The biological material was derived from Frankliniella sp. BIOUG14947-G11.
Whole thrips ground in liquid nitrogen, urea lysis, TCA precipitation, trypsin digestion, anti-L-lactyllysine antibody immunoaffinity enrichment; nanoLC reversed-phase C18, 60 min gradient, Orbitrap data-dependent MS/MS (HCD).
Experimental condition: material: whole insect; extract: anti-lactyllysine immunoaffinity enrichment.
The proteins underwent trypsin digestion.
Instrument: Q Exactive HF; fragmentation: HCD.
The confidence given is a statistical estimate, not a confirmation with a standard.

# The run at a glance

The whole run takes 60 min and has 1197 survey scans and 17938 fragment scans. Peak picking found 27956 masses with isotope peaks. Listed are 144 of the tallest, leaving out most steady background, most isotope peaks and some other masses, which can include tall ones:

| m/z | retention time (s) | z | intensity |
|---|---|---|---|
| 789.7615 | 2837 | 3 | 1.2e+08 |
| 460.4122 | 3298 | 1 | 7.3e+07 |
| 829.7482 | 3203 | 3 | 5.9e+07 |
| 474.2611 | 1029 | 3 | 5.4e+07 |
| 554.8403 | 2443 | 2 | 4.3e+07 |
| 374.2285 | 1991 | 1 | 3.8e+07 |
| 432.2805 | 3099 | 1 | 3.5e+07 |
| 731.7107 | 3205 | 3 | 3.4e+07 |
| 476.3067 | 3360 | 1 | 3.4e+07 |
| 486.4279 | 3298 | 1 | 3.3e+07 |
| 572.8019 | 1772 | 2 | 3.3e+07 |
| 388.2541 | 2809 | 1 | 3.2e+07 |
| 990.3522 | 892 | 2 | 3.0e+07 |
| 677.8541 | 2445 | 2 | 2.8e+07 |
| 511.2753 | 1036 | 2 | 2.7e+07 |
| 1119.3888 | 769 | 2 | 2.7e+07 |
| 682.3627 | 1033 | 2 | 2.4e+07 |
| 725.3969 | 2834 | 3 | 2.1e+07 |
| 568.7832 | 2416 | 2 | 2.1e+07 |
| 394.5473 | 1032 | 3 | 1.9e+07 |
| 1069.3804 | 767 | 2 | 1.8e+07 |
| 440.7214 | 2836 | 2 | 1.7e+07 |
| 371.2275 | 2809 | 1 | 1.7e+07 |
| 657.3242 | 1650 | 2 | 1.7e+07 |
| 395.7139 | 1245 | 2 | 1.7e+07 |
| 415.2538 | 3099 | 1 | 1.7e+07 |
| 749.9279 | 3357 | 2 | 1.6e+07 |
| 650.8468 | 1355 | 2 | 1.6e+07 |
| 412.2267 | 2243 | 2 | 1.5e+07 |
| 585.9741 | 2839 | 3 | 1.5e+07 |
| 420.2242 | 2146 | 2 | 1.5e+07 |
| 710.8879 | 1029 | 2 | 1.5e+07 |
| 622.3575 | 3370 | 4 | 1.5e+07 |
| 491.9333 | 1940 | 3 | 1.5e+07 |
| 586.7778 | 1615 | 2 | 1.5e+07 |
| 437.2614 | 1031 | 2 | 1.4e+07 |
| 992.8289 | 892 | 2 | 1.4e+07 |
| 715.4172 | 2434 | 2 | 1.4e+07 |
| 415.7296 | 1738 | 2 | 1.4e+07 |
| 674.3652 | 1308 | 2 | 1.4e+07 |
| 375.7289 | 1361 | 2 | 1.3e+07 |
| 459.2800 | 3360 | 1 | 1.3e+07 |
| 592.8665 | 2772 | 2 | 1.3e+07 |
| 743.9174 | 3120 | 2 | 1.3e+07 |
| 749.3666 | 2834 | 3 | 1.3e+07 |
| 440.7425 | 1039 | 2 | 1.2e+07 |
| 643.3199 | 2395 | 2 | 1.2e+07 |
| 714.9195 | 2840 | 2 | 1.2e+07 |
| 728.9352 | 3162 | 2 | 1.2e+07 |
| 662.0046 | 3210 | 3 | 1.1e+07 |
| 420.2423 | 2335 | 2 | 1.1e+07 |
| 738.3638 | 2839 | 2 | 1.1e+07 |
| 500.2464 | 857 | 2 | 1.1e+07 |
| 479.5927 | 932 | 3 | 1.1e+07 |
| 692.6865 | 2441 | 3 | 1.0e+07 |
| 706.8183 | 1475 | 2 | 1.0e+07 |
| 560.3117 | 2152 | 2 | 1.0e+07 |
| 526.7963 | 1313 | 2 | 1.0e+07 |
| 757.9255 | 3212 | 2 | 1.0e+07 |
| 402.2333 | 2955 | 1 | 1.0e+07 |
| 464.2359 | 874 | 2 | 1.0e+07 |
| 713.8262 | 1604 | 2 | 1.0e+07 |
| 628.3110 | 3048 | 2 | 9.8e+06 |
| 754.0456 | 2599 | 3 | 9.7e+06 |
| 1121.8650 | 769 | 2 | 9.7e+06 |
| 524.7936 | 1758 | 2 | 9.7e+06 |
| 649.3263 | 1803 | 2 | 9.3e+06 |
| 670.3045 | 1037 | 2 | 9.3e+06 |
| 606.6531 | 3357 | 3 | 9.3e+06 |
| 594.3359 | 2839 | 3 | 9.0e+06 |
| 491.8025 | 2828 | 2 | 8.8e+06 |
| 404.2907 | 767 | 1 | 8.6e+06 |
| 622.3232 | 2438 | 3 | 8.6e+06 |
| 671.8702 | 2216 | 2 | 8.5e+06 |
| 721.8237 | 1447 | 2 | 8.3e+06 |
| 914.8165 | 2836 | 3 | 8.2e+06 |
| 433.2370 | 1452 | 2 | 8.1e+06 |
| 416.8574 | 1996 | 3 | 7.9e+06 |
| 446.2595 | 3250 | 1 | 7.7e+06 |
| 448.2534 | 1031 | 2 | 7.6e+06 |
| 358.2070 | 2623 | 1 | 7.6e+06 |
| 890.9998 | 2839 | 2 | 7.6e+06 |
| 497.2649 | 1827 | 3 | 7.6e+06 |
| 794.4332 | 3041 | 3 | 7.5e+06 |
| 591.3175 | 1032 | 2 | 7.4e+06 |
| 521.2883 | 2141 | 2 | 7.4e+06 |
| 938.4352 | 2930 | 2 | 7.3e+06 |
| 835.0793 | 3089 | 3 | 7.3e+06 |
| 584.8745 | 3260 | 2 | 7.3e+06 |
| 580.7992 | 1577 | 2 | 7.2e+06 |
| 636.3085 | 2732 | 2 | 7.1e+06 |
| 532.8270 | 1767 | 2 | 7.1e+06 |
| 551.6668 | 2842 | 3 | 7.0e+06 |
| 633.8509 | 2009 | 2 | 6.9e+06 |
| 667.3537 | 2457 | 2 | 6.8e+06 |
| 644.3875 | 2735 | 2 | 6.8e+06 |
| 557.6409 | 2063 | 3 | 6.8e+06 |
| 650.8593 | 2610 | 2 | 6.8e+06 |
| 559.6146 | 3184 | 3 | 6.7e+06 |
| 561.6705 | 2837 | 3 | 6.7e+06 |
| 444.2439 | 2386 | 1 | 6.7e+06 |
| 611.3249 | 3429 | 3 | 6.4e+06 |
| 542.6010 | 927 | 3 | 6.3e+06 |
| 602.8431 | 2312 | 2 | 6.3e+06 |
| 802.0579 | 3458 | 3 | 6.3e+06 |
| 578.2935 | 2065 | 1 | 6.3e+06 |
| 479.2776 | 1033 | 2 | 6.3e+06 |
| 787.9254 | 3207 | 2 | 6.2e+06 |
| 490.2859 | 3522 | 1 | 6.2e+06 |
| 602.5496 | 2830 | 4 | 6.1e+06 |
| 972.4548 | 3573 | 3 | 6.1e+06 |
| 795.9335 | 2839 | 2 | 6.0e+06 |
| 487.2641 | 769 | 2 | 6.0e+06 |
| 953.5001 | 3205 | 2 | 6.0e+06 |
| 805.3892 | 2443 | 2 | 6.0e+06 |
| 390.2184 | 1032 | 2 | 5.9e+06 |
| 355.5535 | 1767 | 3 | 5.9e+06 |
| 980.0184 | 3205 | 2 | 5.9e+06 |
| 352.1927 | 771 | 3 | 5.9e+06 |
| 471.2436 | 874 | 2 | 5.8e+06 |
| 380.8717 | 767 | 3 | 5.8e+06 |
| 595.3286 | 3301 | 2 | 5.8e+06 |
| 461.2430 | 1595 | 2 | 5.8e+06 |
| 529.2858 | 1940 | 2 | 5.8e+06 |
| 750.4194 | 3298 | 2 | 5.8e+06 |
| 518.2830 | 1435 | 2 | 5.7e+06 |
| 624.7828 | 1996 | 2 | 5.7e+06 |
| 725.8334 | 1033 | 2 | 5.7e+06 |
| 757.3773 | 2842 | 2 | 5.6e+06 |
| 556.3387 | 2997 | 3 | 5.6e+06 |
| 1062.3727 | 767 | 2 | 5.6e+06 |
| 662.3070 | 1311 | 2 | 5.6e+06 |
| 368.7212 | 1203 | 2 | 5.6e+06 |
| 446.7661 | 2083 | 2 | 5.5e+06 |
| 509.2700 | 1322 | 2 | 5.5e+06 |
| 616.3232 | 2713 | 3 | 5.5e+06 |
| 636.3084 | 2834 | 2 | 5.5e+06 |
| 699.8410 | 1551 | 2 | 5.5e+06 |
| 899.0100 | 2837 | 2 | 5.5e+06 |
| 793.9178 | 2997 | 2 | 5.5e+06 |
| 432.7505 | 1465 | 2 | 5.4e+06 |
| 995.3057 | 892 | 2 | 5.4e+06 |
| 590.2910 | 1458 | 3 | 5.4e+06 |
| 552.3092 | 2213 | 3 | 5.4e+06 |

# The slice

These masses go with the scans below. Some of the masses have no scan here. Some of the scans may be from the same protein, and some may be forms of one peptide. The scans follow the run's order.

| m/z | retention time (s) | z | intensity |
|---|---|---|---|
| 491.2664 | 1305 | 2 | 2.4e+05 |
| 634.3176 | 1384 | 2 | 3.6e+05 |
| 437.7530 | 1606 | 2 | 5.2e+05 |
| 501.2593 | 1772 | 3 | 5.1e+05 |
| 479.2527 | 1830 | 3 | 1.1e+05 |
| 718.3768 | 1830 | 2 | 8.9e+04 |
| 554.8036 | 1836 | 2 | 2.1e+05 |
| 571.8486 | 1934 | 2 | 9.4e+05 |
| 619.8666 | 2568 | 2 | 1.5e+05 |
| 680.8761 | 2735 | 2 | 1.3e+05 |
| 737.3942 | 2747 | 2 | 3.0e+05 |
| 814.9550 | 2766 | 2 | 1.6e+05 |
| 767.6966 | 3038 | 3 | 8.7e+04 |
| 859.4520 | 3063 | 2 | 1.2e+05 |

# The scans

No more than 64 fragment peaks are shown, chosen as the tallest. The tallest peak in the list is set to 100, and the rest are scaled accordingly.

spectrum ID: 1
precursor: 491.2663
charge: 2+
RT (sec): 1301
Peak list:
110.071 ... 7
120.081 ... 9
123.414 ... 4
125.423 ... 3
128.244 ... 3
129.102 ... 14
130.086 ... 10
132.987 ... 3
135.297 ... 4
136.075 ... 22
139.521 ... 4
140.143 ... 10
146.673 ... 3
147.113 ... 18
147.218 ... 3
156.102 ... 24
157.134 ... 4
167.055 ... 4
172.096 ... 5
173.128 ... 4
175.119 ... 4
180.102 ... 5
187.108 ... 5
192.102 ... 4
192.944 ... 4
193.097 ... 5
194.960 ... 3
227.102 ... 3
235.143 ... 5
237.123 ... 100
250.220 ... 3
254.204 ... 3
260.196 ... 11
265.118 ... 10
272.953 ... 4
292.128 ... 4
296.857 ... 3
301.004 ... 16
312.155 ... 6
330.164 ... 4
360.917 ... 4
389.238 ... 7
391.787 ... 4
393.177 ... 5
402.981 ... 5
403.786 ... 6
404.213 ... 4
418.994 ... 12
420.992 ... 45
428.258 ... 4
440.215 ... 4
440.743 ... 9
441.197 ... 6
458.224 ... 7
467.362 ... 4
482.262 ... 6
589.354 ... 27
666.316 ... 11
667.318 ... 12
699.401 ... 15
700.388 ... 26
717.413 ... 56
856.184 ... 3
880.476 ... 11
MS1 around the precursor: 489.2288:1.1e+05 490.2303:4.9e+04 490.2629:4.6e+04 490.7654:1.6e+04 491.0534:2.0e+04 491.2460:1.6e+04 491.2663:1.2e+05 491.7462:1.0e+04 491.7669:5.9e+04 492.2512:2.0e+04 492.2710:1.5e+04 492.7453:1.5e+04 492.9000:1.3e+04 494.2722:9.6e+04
Assigned peaks:
| m/z | ion |
|---|---|
| 237.123 | a(2) |
| 717.413 | y(5) |
| 589.354 | y(4) |
| 700.388 | y(5)-NH3 |
| 136.075 | imm. Y |
| 147.113 | y(1) |
| 699.401 | y(5)-H2O |
| 129.102 | y(1)-H2O |
| 260.196 | y(2) |
| 880.476 | y(6) |
| 265.118 | b(2) |
| 130.086 | y(1)-NH3 |
| 440.743 | y(6)++ |
| 458.224 | int QK(+72.02)E |
| 389.238 | y(3) |
| 312.155 | int K(+72.02)E-H2O |
| 482.262 | precursor-H2O++ |
| 393.177 | b(3) |
| 440.215 | int QK(+72.02)E-H2O |
| 330.164 | int K(+72.02)E |
| 292.128 | int YQ |
Possible peptides:
- TYQK(+72.02)ELK (good, 90%)

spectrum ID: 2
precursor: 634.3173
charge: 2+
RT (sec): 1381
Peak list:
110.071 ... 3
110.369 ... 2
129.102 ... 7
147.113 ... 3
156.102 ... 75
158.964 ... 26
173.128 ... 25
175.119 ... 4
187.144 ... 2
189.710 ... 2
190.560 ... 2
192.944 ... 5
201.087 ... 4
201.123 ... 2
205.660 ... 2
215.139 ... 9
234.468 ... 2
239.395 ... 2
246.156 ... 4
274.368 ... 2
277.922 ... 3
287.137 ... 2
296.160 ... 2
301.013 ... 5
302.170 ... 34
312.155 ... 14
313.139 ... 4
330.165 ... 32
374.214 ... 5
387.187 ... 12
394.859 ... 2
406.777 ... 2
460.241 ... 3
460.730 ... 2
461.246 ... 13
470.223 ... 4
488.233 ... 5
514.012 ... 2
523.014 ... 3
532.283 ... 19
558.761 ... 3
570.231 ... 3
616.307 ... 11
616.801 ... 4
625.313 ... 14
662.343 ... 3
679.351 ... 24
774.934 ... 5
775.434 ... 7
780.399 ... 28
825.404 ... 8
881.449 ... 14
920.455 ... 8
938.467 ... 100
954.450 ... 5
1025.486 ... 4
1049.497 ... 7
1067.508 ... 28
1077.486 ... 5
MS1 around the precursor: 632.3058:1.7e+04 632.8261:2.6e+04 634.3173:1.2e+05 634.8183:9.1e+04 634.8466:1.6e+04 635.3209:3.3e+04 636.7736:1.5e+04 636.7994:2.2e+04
Assigned peaks:
| m/z | ion |
|---|---|
| 938.467 | y(9) |
| 302.170 | a(2) |
| 330.165 | b(2) |
| 780.399 | y(7) |
| 1067.508 | y(10) |
| 173.128 | a(1) |
| 679.351 | y(6) |
| 532.283 | y(5) |
| 312.155 | b(2)-H2O |
| 625.313 | precursor-H2O++ |
| 881.449 | y(8) |
| 461.246 | y(4) |
| 387.187 | b(3) |
| 920.455 | y(9)-H2O |
| 1049.497 | y(10)-H2O |
| 374.214 | y(3) |
| 488.233 | b(4) |
| 175.119 | y(1) |
| 470.223 | b(4)-H2O |
| 313.139 | b(2)-NH3 |
| 246.156 | y(2) |
| 460.241 | a(4) |
| 287.137 | int ASQ |
| 460.730 | y(9)-H2O++ |
Possible peptides:
- K(+72.02)EGTTFASQAR (good, 90%)

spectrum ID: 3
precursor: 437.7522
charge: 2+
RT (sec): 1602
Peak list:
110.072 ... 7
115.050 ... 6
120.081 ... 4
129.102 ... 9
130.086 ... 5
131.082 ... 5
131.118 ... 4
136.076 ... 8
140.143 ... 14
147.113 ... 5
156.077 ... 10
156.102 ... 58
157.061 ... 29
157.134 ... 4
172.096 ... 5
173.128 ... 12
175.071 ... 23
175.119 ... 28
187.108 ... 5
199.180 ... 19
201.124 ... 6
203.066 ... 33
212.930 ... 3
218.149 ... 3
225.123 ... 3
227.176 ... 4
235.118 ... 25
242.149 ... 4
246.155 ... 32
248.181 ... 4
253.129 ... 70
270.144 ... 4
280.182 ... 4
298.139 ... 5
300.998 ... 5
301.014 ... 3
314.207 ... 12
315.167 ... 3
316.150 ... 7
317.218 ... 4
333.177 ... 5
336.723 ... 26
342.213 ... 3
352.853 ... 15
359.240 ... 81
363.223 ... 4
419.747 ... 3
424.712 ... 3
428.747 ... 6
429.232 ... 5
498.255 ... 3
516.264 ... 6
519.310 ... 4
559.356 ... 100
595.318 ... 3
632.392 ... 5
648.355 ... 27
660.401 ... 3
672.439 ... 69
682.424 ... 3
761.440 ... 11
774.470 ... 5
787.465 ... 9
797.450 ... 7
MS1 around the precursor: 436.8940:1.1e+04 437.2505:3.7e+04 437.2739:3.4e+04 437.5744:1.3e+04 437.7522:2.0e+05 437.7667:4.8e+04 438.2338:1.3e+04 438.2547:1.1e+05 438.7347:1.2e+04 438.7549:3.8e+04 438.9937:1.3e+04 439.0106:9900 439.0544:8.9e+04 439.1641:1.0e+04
Assigned peaks:
| m/z | ion |
|---|---|
| 559.356 | y(4) |
| 359.240 | y(3) |
| 672.439 | y(5) |
| 203.066 | b(2) |
| 246.155 | y(2) |
| 175.119 | y(1) |
| 336.723 | y(5)++ |
| 175.071 | a(2) |
| 314.207 | int LK(+72.02) |
| 787.465 | y(6) |
| 316.150 | b(3) |
| 516.264 | b(4) |
| 428.747 | precursor-H2O++ |
| 429.232 | int DLK(+72.02) |
| 298.139 | b(3)-H2O |
| 280.182 | y(4)++ |
| 342.213 | y(3)-NH3 |
| 498.255 | b(4)-H2O |
Possible peptides:
- SDLK(+72.02)IAR (fair, 75%)

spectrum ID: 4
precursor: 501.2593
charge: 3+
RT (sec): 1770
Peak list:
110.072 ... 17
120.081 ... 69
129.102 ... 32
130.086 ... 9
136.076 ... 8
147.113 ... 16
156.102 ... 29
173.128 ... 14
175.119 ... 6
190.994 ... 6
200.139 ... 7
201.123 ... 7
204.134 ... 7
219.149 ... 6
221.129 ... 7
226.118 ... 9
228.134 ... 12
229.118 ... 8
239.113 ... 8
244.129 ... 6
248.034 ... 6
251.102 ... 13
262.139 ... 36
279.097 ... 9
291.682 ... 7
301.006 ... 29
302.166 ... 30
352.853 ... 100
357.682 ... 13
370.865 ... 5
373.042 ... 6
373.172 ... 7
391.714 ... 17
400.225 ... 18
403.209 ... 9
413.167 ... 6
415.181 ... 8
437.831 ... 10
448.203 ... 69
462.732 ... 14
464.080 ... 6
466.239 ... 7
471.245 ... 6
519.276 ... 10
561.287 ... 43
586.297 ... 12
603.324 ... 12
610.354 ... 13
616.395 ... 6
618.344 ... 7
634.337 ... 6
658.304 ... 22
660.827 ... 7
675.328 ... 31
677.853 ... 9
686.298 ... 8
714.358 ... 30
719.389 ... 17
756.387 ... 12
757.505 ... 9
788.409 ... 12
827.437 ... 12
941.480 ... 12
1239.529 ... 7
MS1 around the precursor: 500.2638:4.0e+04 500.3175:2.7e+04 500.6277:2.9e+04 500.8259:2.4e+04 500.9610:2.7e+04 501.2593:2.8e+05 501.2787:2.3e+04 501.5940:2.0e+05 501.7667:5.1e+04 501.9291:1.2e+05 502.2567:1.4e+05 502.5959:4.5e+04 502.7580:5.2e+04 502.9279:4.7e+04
Assigned peaks:
| m/z | ion |
|---|---|
| 448.203 | y(4) |
| 120.081 | imm. F |
| 561.287 | y(5) |
| 262.139 | y(2) |
| 129.102 | y(1)-H2O |
| 675.328 | y(6) |
| 714.358 | b(5) |
| 658.304 | y(6)-NH3 |
| 110.072 | imm. H |
| 147.113 | y(1) |
| 462.732 | b(7)-NH3++ |
| 357.682 | b(5)++ |
| 788.409 | y(7) |
| 586.297 | b(4) |
| 941.480 | b(7) |
| 228.134 | int LN |
| 827.437 | b(6) |
| 519.276 | b(8)-NH3++ |
| 130.086 | y(1)-NH3 |
| 677.853 | y(11)++ |
| 415.181 | int LGED |
| 239.113 | int TH |
| 466.239 | int HK(+72.02)Q |
| 200.139 | int LN-CO |
| 221.129 | a(2) |
| 373.172 | y(3)-H2O |
| 244.129 | y(2)-H2O |
| 471.245 | b(7)++ |
Possible peptides:
- FTHK(+72.02)QLNLGEDK (fair, 75%)

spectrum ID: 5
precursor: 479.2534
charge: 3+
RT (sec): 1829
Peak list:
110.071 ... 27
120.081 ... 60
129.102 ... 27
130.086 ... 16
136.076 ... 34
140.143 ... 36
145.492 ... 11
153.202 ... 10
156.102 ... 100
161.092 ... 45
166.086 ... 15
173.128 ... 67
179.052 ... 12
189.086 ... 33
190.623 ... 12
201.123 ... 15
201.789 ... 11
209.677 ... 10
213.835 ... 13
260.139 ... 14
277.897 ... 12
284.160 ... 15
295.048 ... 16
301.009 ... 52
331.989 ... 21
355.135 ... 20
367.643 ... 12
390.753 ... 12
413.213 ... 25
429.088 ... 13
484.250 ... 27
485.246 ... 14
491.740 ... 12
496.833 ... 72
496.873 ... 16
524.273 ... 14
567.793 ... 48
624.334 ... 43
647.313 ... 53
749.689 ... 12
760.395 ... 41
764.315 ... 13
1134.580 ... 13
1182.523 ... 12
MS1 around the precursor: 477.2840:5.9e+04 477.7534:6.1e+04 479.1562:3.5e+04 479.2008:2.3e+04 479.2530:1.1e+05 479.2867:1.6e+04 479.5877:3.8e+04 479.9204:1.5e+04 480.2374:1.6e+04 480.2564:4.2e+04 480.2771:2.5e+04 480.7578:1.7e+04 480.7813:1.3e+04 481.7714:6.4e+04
Assigned peaks:
| m/z | ion |
|---|---|
| 647.313 | y(5) |
| 567.793 | y(9)++ |
| 161.092 | a(2) |
| 624.334 | y(10)++ |
| 760.395 | y(6) |
| 136.076 | imm. Y |
| 189.086 | b(2) |
| 484.250 | y(4) |
| 129.102 | y(1)-H2O |
| 110.071 | imm. H |
| 413.213 | y(3) |
| 130.086 | y(1)-NH3 |
| 284.160 | b(3)-H2O |
| 524.273 | y(8)++ |
| 485.246 | int LYAH |
| 1134.580 | y(9) |
Possible peptides:
- TSLSSK(+72.02)LYAHEK (good, 90%)

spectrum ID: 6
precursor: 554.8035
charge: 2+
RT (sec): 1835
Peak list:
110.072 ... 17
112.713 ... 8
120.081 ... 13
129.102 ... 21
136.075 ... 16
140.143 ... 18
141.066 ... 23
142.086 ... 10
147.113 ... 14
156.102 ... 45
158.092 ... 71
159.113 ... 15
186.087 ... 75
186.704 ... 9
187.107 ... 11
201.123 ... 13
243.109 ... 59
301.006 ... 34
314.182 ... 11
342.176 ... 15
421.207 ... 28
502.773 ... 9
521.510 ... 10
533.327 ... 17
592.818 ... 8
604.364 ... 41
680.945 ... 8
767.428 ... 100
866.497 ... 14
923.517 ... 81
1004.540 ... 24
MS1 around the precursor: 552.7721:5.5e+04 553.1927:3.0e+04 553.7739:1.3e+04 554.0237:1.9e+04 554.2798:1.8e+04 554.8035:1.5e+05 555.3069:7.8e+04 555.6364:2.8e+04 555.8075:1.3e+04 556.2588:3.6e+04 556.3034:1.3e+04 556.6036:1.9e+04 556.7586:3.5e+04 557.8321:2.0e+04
Assigned peaks:
| m/z | ion |
|---|---|
| 767.428 | y(6) |
| 923.517 | y(8) |
| 186.087 | b(2) |
| 158.092 | a(2) |
| 243.109 | b(3) |
| 604.364 | y(5) |
| 421.207 | int YAK(+58.01) |
| 129.102 | y(1)-H2O |
| 533.327 | y(4) |
| 136.075 | imm. Y |
| 342.176 | b(4) |
| 866.497 | y(7) |
| 147.113 | y(1) |
| 201.123 | int LS |
| 314.182 | a(4) |
Possible peptides:
- NAGVYAK(+58.01)LSK (fair, 70%)

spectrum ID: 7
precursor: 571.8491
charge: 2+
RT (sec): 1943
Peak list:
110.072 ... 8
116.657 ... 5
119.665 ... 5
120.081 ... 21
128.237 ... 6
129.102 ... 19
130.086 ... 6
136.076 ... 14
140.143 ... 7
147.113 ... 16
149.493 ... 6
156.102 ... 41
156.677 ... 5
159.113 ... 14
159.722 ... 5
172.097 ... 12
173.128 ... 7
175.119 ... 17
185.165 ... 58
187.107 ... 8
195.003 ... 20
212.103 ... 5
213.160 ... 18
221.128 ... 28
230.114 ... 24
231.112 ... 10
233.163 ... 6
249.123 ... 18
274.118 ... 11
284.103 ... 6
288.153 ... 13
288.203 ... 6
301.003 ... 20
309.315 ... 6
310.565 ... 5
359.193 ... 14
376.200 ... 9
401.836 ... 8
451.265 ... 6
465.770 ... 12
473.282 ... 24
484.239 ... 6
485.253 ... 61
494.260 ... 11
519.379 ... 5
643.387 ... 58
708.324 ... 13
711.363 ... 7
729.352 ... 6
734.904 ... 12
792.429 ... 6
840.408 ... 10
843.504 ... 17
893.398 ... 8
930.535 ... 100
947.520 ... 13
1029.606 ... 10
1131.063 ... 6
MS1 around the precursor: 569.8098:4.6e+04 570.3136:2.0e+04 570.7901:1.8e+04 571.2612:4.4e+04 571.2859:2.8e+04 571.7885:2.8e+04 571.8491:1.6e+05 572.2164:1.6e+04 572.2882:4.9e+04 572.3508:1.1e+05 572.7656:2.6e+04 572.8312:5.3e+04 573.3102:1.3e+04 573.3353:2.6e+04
Assigned peaks:
| m/z | ion |
|---|---|
| 930.535 | y(8) |
| 643.387 | y(6) |
| 185.165 | a(2) |
| 473.282 | y(4) |
| 213.160 | b(2) |
| 843.504 | y(7) |
| 175.119 | y(1) |
| 359.193 | int SK(+72.02)A |
| 465.770 | y(8)++ |
| 1029.606 | y(9) |
| 288.203 | y(2) |
Possible peptides:
- IVSK(+72.02)AVGQIR (good, 90%)

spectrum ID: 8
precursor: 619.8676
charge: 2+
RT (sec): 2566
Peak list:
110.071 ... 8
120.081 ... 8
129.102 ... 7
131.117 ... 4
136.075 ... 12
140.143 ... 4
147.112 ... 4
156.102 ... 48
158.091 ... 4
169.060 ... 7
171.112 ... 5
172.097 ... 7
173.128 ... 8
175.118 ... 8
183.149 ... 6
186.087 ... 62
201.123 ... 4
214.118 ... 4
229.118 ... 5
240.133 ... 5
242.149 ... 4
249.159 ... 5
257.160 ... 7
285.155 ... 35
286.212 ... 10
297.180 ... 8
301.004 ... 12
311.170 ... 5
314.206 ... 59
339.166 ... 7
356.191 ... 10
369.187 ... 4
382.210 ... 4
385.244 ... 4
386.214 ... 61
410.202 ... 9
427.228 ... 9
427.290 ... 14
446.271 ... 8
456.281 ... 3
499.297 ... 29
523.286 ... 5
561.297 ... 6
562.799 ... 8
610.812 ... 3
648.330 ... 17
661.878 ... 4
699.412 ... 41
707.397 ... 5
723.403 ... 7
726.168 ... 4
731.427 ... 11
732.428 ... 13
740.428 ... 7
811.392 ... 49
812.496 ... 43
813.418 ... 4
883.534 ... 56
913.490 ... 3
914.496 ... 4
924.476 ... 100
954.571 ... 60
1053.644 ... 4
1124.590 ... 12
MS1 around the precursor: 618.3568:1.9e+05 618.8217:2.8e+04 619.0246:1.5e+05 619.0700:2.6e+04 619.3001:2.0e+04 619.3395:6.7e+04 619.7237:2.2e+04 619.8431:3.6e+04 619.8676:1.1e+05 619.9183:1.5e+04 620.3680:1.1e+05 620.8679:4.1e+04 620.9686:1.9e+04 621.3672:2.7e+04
Assigned peaks:
| m/z | ion |
|---|---|
| 186.087 | b(2) |
| 386.214 | y(4) |
| 954.571 | y(9) |
| 314.206 | int LK(+72.02) |
| 883.534 | y(8) |
| 812.496 | y(7) |
| 699.412 | y(6) |
| 285.155 | b(3) |
| 499.297 | y(5) |
| 427.290 | int LK(+72.02)I |
| 356.191 | b(4) |
| 286.212 | int LK(+72.02)-CO |
| 410.202 | b(5)-NH3 |
| 427.228 | b(5) |
| 175.118 | y(1) |
| 339.166 | b(4)-NH3 |
| 723.403 | b(7)-NH3 |
| 740.428 | b(7) |
| 169.060 | b(2)-NH3 |
| 257.160 | a(3) |
| 171.112 | int VA |
| 523.286 | b(6)-NH3 |
| 369.187 | y(4)-NH3 |
| 158.091 | a(2) |
| 242.149 | int VAA |
| 1053.644 | y(10) |
| 214.118 | int NV |
| 385.244 | int ALK(+72.02) |
| 456.281 | int AALK(+72.02) |
Possible peptides:
- ANVAALK(+72.02)IPGGR (good, 90%)

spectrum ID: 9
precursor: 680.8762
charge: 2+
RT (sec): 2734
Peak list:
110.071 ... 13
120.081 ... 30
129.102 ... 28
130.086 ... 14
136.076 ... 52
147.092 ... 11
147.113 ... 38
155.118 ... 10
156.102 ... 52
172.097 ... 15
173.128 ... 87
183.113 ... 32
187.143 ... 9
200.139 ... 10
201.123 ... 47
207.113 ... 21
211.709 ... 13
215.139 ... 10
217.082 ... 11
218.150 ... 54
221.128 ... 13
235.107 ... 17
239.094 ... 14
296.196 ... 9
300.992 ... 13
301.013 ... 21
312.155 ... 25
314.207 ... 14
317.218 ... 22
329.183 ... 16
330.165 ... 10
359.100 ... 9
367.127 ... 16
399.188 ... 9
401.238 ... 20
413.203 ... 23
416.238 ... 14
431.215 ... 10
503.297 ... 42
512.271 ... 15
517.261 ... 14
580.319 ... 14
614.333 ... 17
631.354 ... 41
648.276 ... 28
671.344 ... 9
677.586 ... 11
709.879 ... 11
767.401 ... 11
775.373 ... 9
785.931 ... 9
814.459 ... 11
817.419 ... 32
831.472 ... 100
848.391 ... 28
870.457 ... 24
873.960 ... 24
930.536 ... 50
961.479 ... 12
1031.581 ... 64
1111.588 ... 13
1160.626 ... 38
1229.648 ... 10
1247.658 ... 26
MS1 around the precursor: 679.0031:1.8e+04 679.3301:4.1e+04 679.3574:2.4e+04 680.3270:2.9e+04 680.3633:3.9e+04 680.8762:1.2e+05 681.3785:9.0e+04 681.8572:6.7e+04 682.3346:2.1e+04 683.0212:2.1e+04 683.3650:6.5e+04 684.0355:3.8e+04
Assigned peaks:
| m/z | ion |
|---|---|
| 831.472 | y(6) |
| 173.128 | a(2) |
| 1031.581 | y(8) |
| 218.150 | y(2) |
| 930.536 | y(7) |
| 201.123 | b(2) |
| 503.297 | y(4) |
| 631.354 | y(5) |
| 1160.626 | y(9) |
| 147.113 | y(1) |
| 183.113 | b(2)-H2O |
| 129.102 | y(1)-H2O |
| 1247.658 | y(10) |
| 312.155 | b(3)-H2O |
| 413.203 | b(4)-H2O |
| 317.218 | y(3) |
| 401.238 | int TVK(+72.02) |
| 614.333 | y(5)-NH3 |
| 329.183 | int K(+72.02)Q |
| 512.271 | b(5)-H2O |
| 130.086 | y(1)-NH3 |
| 416.238 | y(6)++ |
| 217.082 | int SE |
| 330.165 | b(3) |
| 1229.648 | y(10)-H2O |
| 431.215 | b(4) |
| 200.139 | y(2)-H2O |
Possible peptides:
- LSETVK(+72.02)QWVAK (good, 90%)

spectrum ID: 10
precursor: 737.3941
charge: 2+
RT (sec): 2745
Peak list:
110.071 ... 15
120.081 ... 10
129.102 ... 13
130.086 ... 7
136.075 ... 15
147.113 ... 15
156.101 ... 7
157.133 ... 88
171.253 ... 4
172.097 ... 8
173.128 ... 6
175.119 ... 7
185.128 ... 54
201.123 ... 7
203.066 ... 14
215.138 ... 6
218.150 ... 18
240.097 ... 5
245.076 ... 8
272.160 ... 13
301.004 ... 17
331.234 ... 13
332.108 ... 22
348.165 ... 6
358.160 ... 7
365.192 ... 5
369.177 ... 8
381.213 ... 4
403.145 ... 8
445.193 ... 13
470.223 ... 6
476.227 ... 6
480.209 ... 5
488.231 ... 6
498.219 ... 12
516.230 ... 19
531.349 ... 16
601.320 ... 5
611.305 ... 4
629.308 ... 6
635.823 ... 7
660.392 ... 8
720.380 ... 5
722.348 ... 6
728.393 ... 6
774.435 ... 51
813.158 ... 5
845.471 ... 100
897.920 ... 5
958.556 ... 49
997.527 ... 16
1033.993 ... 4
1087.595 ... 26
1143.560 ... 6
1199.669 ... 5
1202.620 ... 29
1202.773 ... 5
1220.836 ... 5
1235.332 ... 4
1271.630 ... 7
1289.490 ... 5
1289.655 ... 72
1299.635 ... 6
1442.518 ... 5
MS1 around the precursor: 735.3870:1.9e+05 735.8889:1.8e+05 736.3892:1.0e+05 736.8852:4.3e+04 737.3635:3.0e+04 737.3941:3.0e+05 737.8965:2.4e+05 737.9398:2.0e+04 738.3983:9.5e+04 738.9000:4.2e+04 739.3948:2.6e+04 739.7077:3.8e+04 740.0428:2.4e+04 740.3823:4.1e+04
Assigned peaks:
| m/z | ion |
|---|---|
| 845.471 | y(7) |
| 157.133 | a(2) |
| 1289.655 | y(11) |
| 185.128 | b(2) |
| 774.435 | y(6) |
| 958.556 | y(8) |
| 1202.620 | y(10) |
| 1087.595 | y(9) |
| 332.108 | int SDE |
| 516.230 | b(5) |
| 218.150 | y(2) |
| 531.349 | y(4) |
| 147.113 | y(1) |
| 203.066 | int SD |
| 129.102 | y(1)-H2O |
| 272.160 | b(3) |
| 331.234 | y(3) |
| 445.193 | int LSDE |
| 498.219 | b(5)-H2O |
| 245.076 | int DE |
| 660.392 | y(5) |
| 369.177 | b(4)-H2O |
| 358.160 | int DEL |
| 201.123 | y(2)-NH3 |
| 130.086 | y(1)-NH3 |
| 728.393 | precursor-H2O++ |
| 629.308 | b(6) |
| 488.231 | a(5) |
| 1143.560 | b(10) |
| 601.320 | a(6) |
| 611.305 | b(6)-H2O |
Possible peptides:
- ALSDELANEK(+72.02)LAK (good, 90%)

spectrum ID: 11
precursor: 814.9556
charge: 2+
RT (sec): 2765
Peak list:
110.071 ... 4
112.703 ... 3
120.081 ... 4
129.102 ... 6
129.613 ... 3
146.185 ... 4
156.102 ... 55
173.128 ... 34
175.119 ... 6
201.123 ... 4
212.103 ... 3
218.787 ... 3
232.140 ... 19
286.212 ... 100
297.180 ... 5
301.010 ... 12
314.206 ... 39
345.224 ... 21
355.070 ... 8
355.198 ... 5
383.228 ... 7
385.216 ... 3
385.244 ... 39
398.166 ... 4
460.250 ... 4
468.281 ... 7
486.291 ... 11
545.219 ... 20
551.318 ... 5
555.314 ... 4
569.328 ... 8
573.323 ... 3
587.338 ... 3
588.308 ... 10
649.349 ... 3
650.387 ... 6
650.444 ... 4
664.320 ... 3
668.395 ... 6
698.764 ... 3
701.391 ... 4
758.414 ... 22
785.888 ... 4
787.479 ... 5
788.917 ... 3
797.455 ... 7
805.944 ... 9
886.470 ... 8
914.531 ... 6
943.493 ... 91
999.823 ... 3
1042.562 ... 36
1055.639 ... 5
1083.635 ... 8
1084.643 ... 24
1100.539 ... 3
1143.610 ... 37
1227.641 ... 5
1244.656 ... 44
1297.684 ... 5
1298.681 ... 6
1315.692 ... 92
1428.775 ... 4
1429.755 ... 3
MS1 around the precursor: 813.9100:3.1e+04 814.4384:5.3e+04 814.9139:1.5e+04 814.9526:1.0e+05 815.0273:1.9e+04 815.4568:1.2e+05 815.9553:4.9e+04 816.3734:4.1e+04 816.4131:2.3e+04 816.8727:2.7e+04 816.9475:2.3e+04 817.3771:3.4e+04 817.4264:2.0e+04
Assigned peaks:
| m/z | ion |
|---|---|
| 286.212 | a(2) |
| 1315.692 | y(13) |
| 943.493 | y(9) |
| 1244.656 | y(12) |
| 385.244 | b(3) |
| 314.206 | b(2) |
| 1143.610 | y(11) |
| 1042.562 | y(10) |
| 173.128 | a(1) |
| 758.414 | y(7) |
| 345.224 | y(3) |
| 232.140 | y(2) |
| 486.291 | b(4) |
| 588.308 | y(5) |
| 805.944 | precursor-H2O++ |
| 886.470 | y(8) |
| 569.328 | b(5)-H2O |
| 468.281 | b(4)-H2O |
| 668.395 | b(6)-H2O |
| 175.119 | y(1) |
| 1298.681 | y(13)-H2O 13C |
| 1297.684 | y(13)-H2O |
| 297.180 | b(2)-NH3 |
| 460.250 | y(4) |
| 701.391 | y(6) |
| 201.123 | int TV |
| 1428.775 | y(14) |
| 587.338 | b(5) |
| 649.349 | y(13)-H2O++ |
Possible peptides:
- K(+72.02)IATTVGQGIQDIGR (good, 90%)

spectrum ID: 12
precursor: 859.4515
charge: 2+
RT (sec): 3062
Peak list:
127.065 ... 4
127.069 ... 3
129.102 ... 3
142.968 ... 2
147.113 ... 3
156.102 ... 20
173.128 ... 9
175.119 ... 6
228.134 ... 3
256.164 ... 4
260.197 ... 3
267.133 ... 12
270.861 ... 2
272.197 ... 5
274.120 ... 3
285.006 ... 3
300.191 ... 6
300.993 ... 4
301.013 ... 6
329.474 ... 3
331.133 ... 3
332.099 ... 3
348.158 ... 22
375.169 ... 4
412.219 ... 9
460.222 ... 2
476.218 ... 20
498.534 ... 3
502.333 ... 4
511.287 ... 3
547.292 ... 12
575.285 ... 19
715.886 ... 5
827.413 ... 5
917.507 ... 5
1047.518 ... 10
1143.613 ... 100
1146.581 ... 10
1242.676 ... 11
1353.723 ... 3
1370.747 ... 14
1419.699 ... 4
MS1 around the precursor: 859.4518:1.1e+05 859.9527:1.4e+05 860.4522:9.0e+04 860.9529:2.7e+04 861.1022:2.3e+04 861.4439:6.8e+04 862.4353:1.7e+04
Assigned peaks:
| m/z | ion |
|---|---|
| 1143.613 | y(9) |
| 348.158 | b(2) |
| 476.218 | b(3) |
| 575.285 | b(4) |
| 1370.747 | y(11) |
| 547.292 | a(4) |
| 1242.676 | y(10) |
| 173.128 | a(1) |
| 412.219 | b(3)-CH4SO |
| 175.119 | y(1) |
| 917.507 | y(7) |
| 502.333 | y(4) |
| 375.169 | int M(+15.99)QV |
| 511.287 | b(4)-CH4SO |
| 1353.723 | y(11)-NH3 |
| 331.133 | b(2)-NH3 |
| 228.134 | int QV |
Possible peptides:
- K(+72.02)M(+15.99)QVPEQTWTIIR (fair, 75%)

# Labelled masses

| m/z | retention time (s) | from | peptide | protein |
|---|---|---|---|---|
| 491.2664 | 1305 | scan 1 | TYQK(+72.02)ELK | Apolipophorins (A0A9C6UD72) |
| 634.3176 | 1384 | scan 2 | K(+72.02)EGTTFASQAR | Apolipophorins (A0A9C6UD72) |
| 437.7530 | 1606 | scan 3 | SDLK(+72.02)IAR (uncertain) | Apolipophorins (A0A9C6UD72), if the peptide is right |
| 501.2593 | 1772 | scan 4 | FTHK(+72.02)QLNLGEDK (uncertain) | Apolipophorins (A0A9C6UD72), if the peptide is right |
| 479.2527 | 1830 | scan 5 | TSLSSK(+72.02)LYAHEK | Apolipophorins (A0A9C6UD72) |
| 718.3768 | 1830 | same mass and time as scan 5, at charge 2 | TSLSSK(+72.02)LYAHEK | Apolipophorins (A0A9C6UD72) |
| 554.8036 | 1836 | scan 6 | NAGVYAK(+58.01)LSK (uncertain) | Apolipophorins (A0A9C6UD72), if the peptide is right |
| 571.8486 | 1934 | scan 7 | IVSK(+72.02)AVGQIR | Apolipophorins (A0A9C6UD72) |
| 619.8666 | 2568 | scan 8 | ANVAALK(+72.02)IPGGR | Apolipophorins (A0A9C6UD72) |
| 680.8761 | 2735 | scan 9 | LSETVK(+72.02)QWVAK | Apolipophorins (A0A9C6UD72) |
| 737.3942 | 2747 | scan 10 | ALSDELANEK(+72.02)LAK | Apolipophorins (A0A9C6UD72) |
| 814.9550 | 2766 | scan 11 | K(+72.02)IATTVGQGIQDIGR | Apolipophorins (A0A9C6UD72) |
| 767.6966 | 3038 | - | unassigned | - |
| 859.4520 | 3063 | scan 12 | K(+72.02)M(+15.99)QVPEQTWTIIR (uncertain) | Apolipophorins (A0A9C6UD72), if the peptide is right |

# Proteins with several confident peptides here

- Scans 1, 2, 5, 7, 8, 9, 10 and 11: 8 peptides of Apolipophorins (LOC113210405, A0A9C6UD72, Frankliniella occidentalis). These scans cover residues 2165-2176, 2287-2298, 2482-2492, 2526-2545, 2583-2593 and 2636-2660 of its 3418 residues. Scans 3, 4, 6 and 12 may belong here too.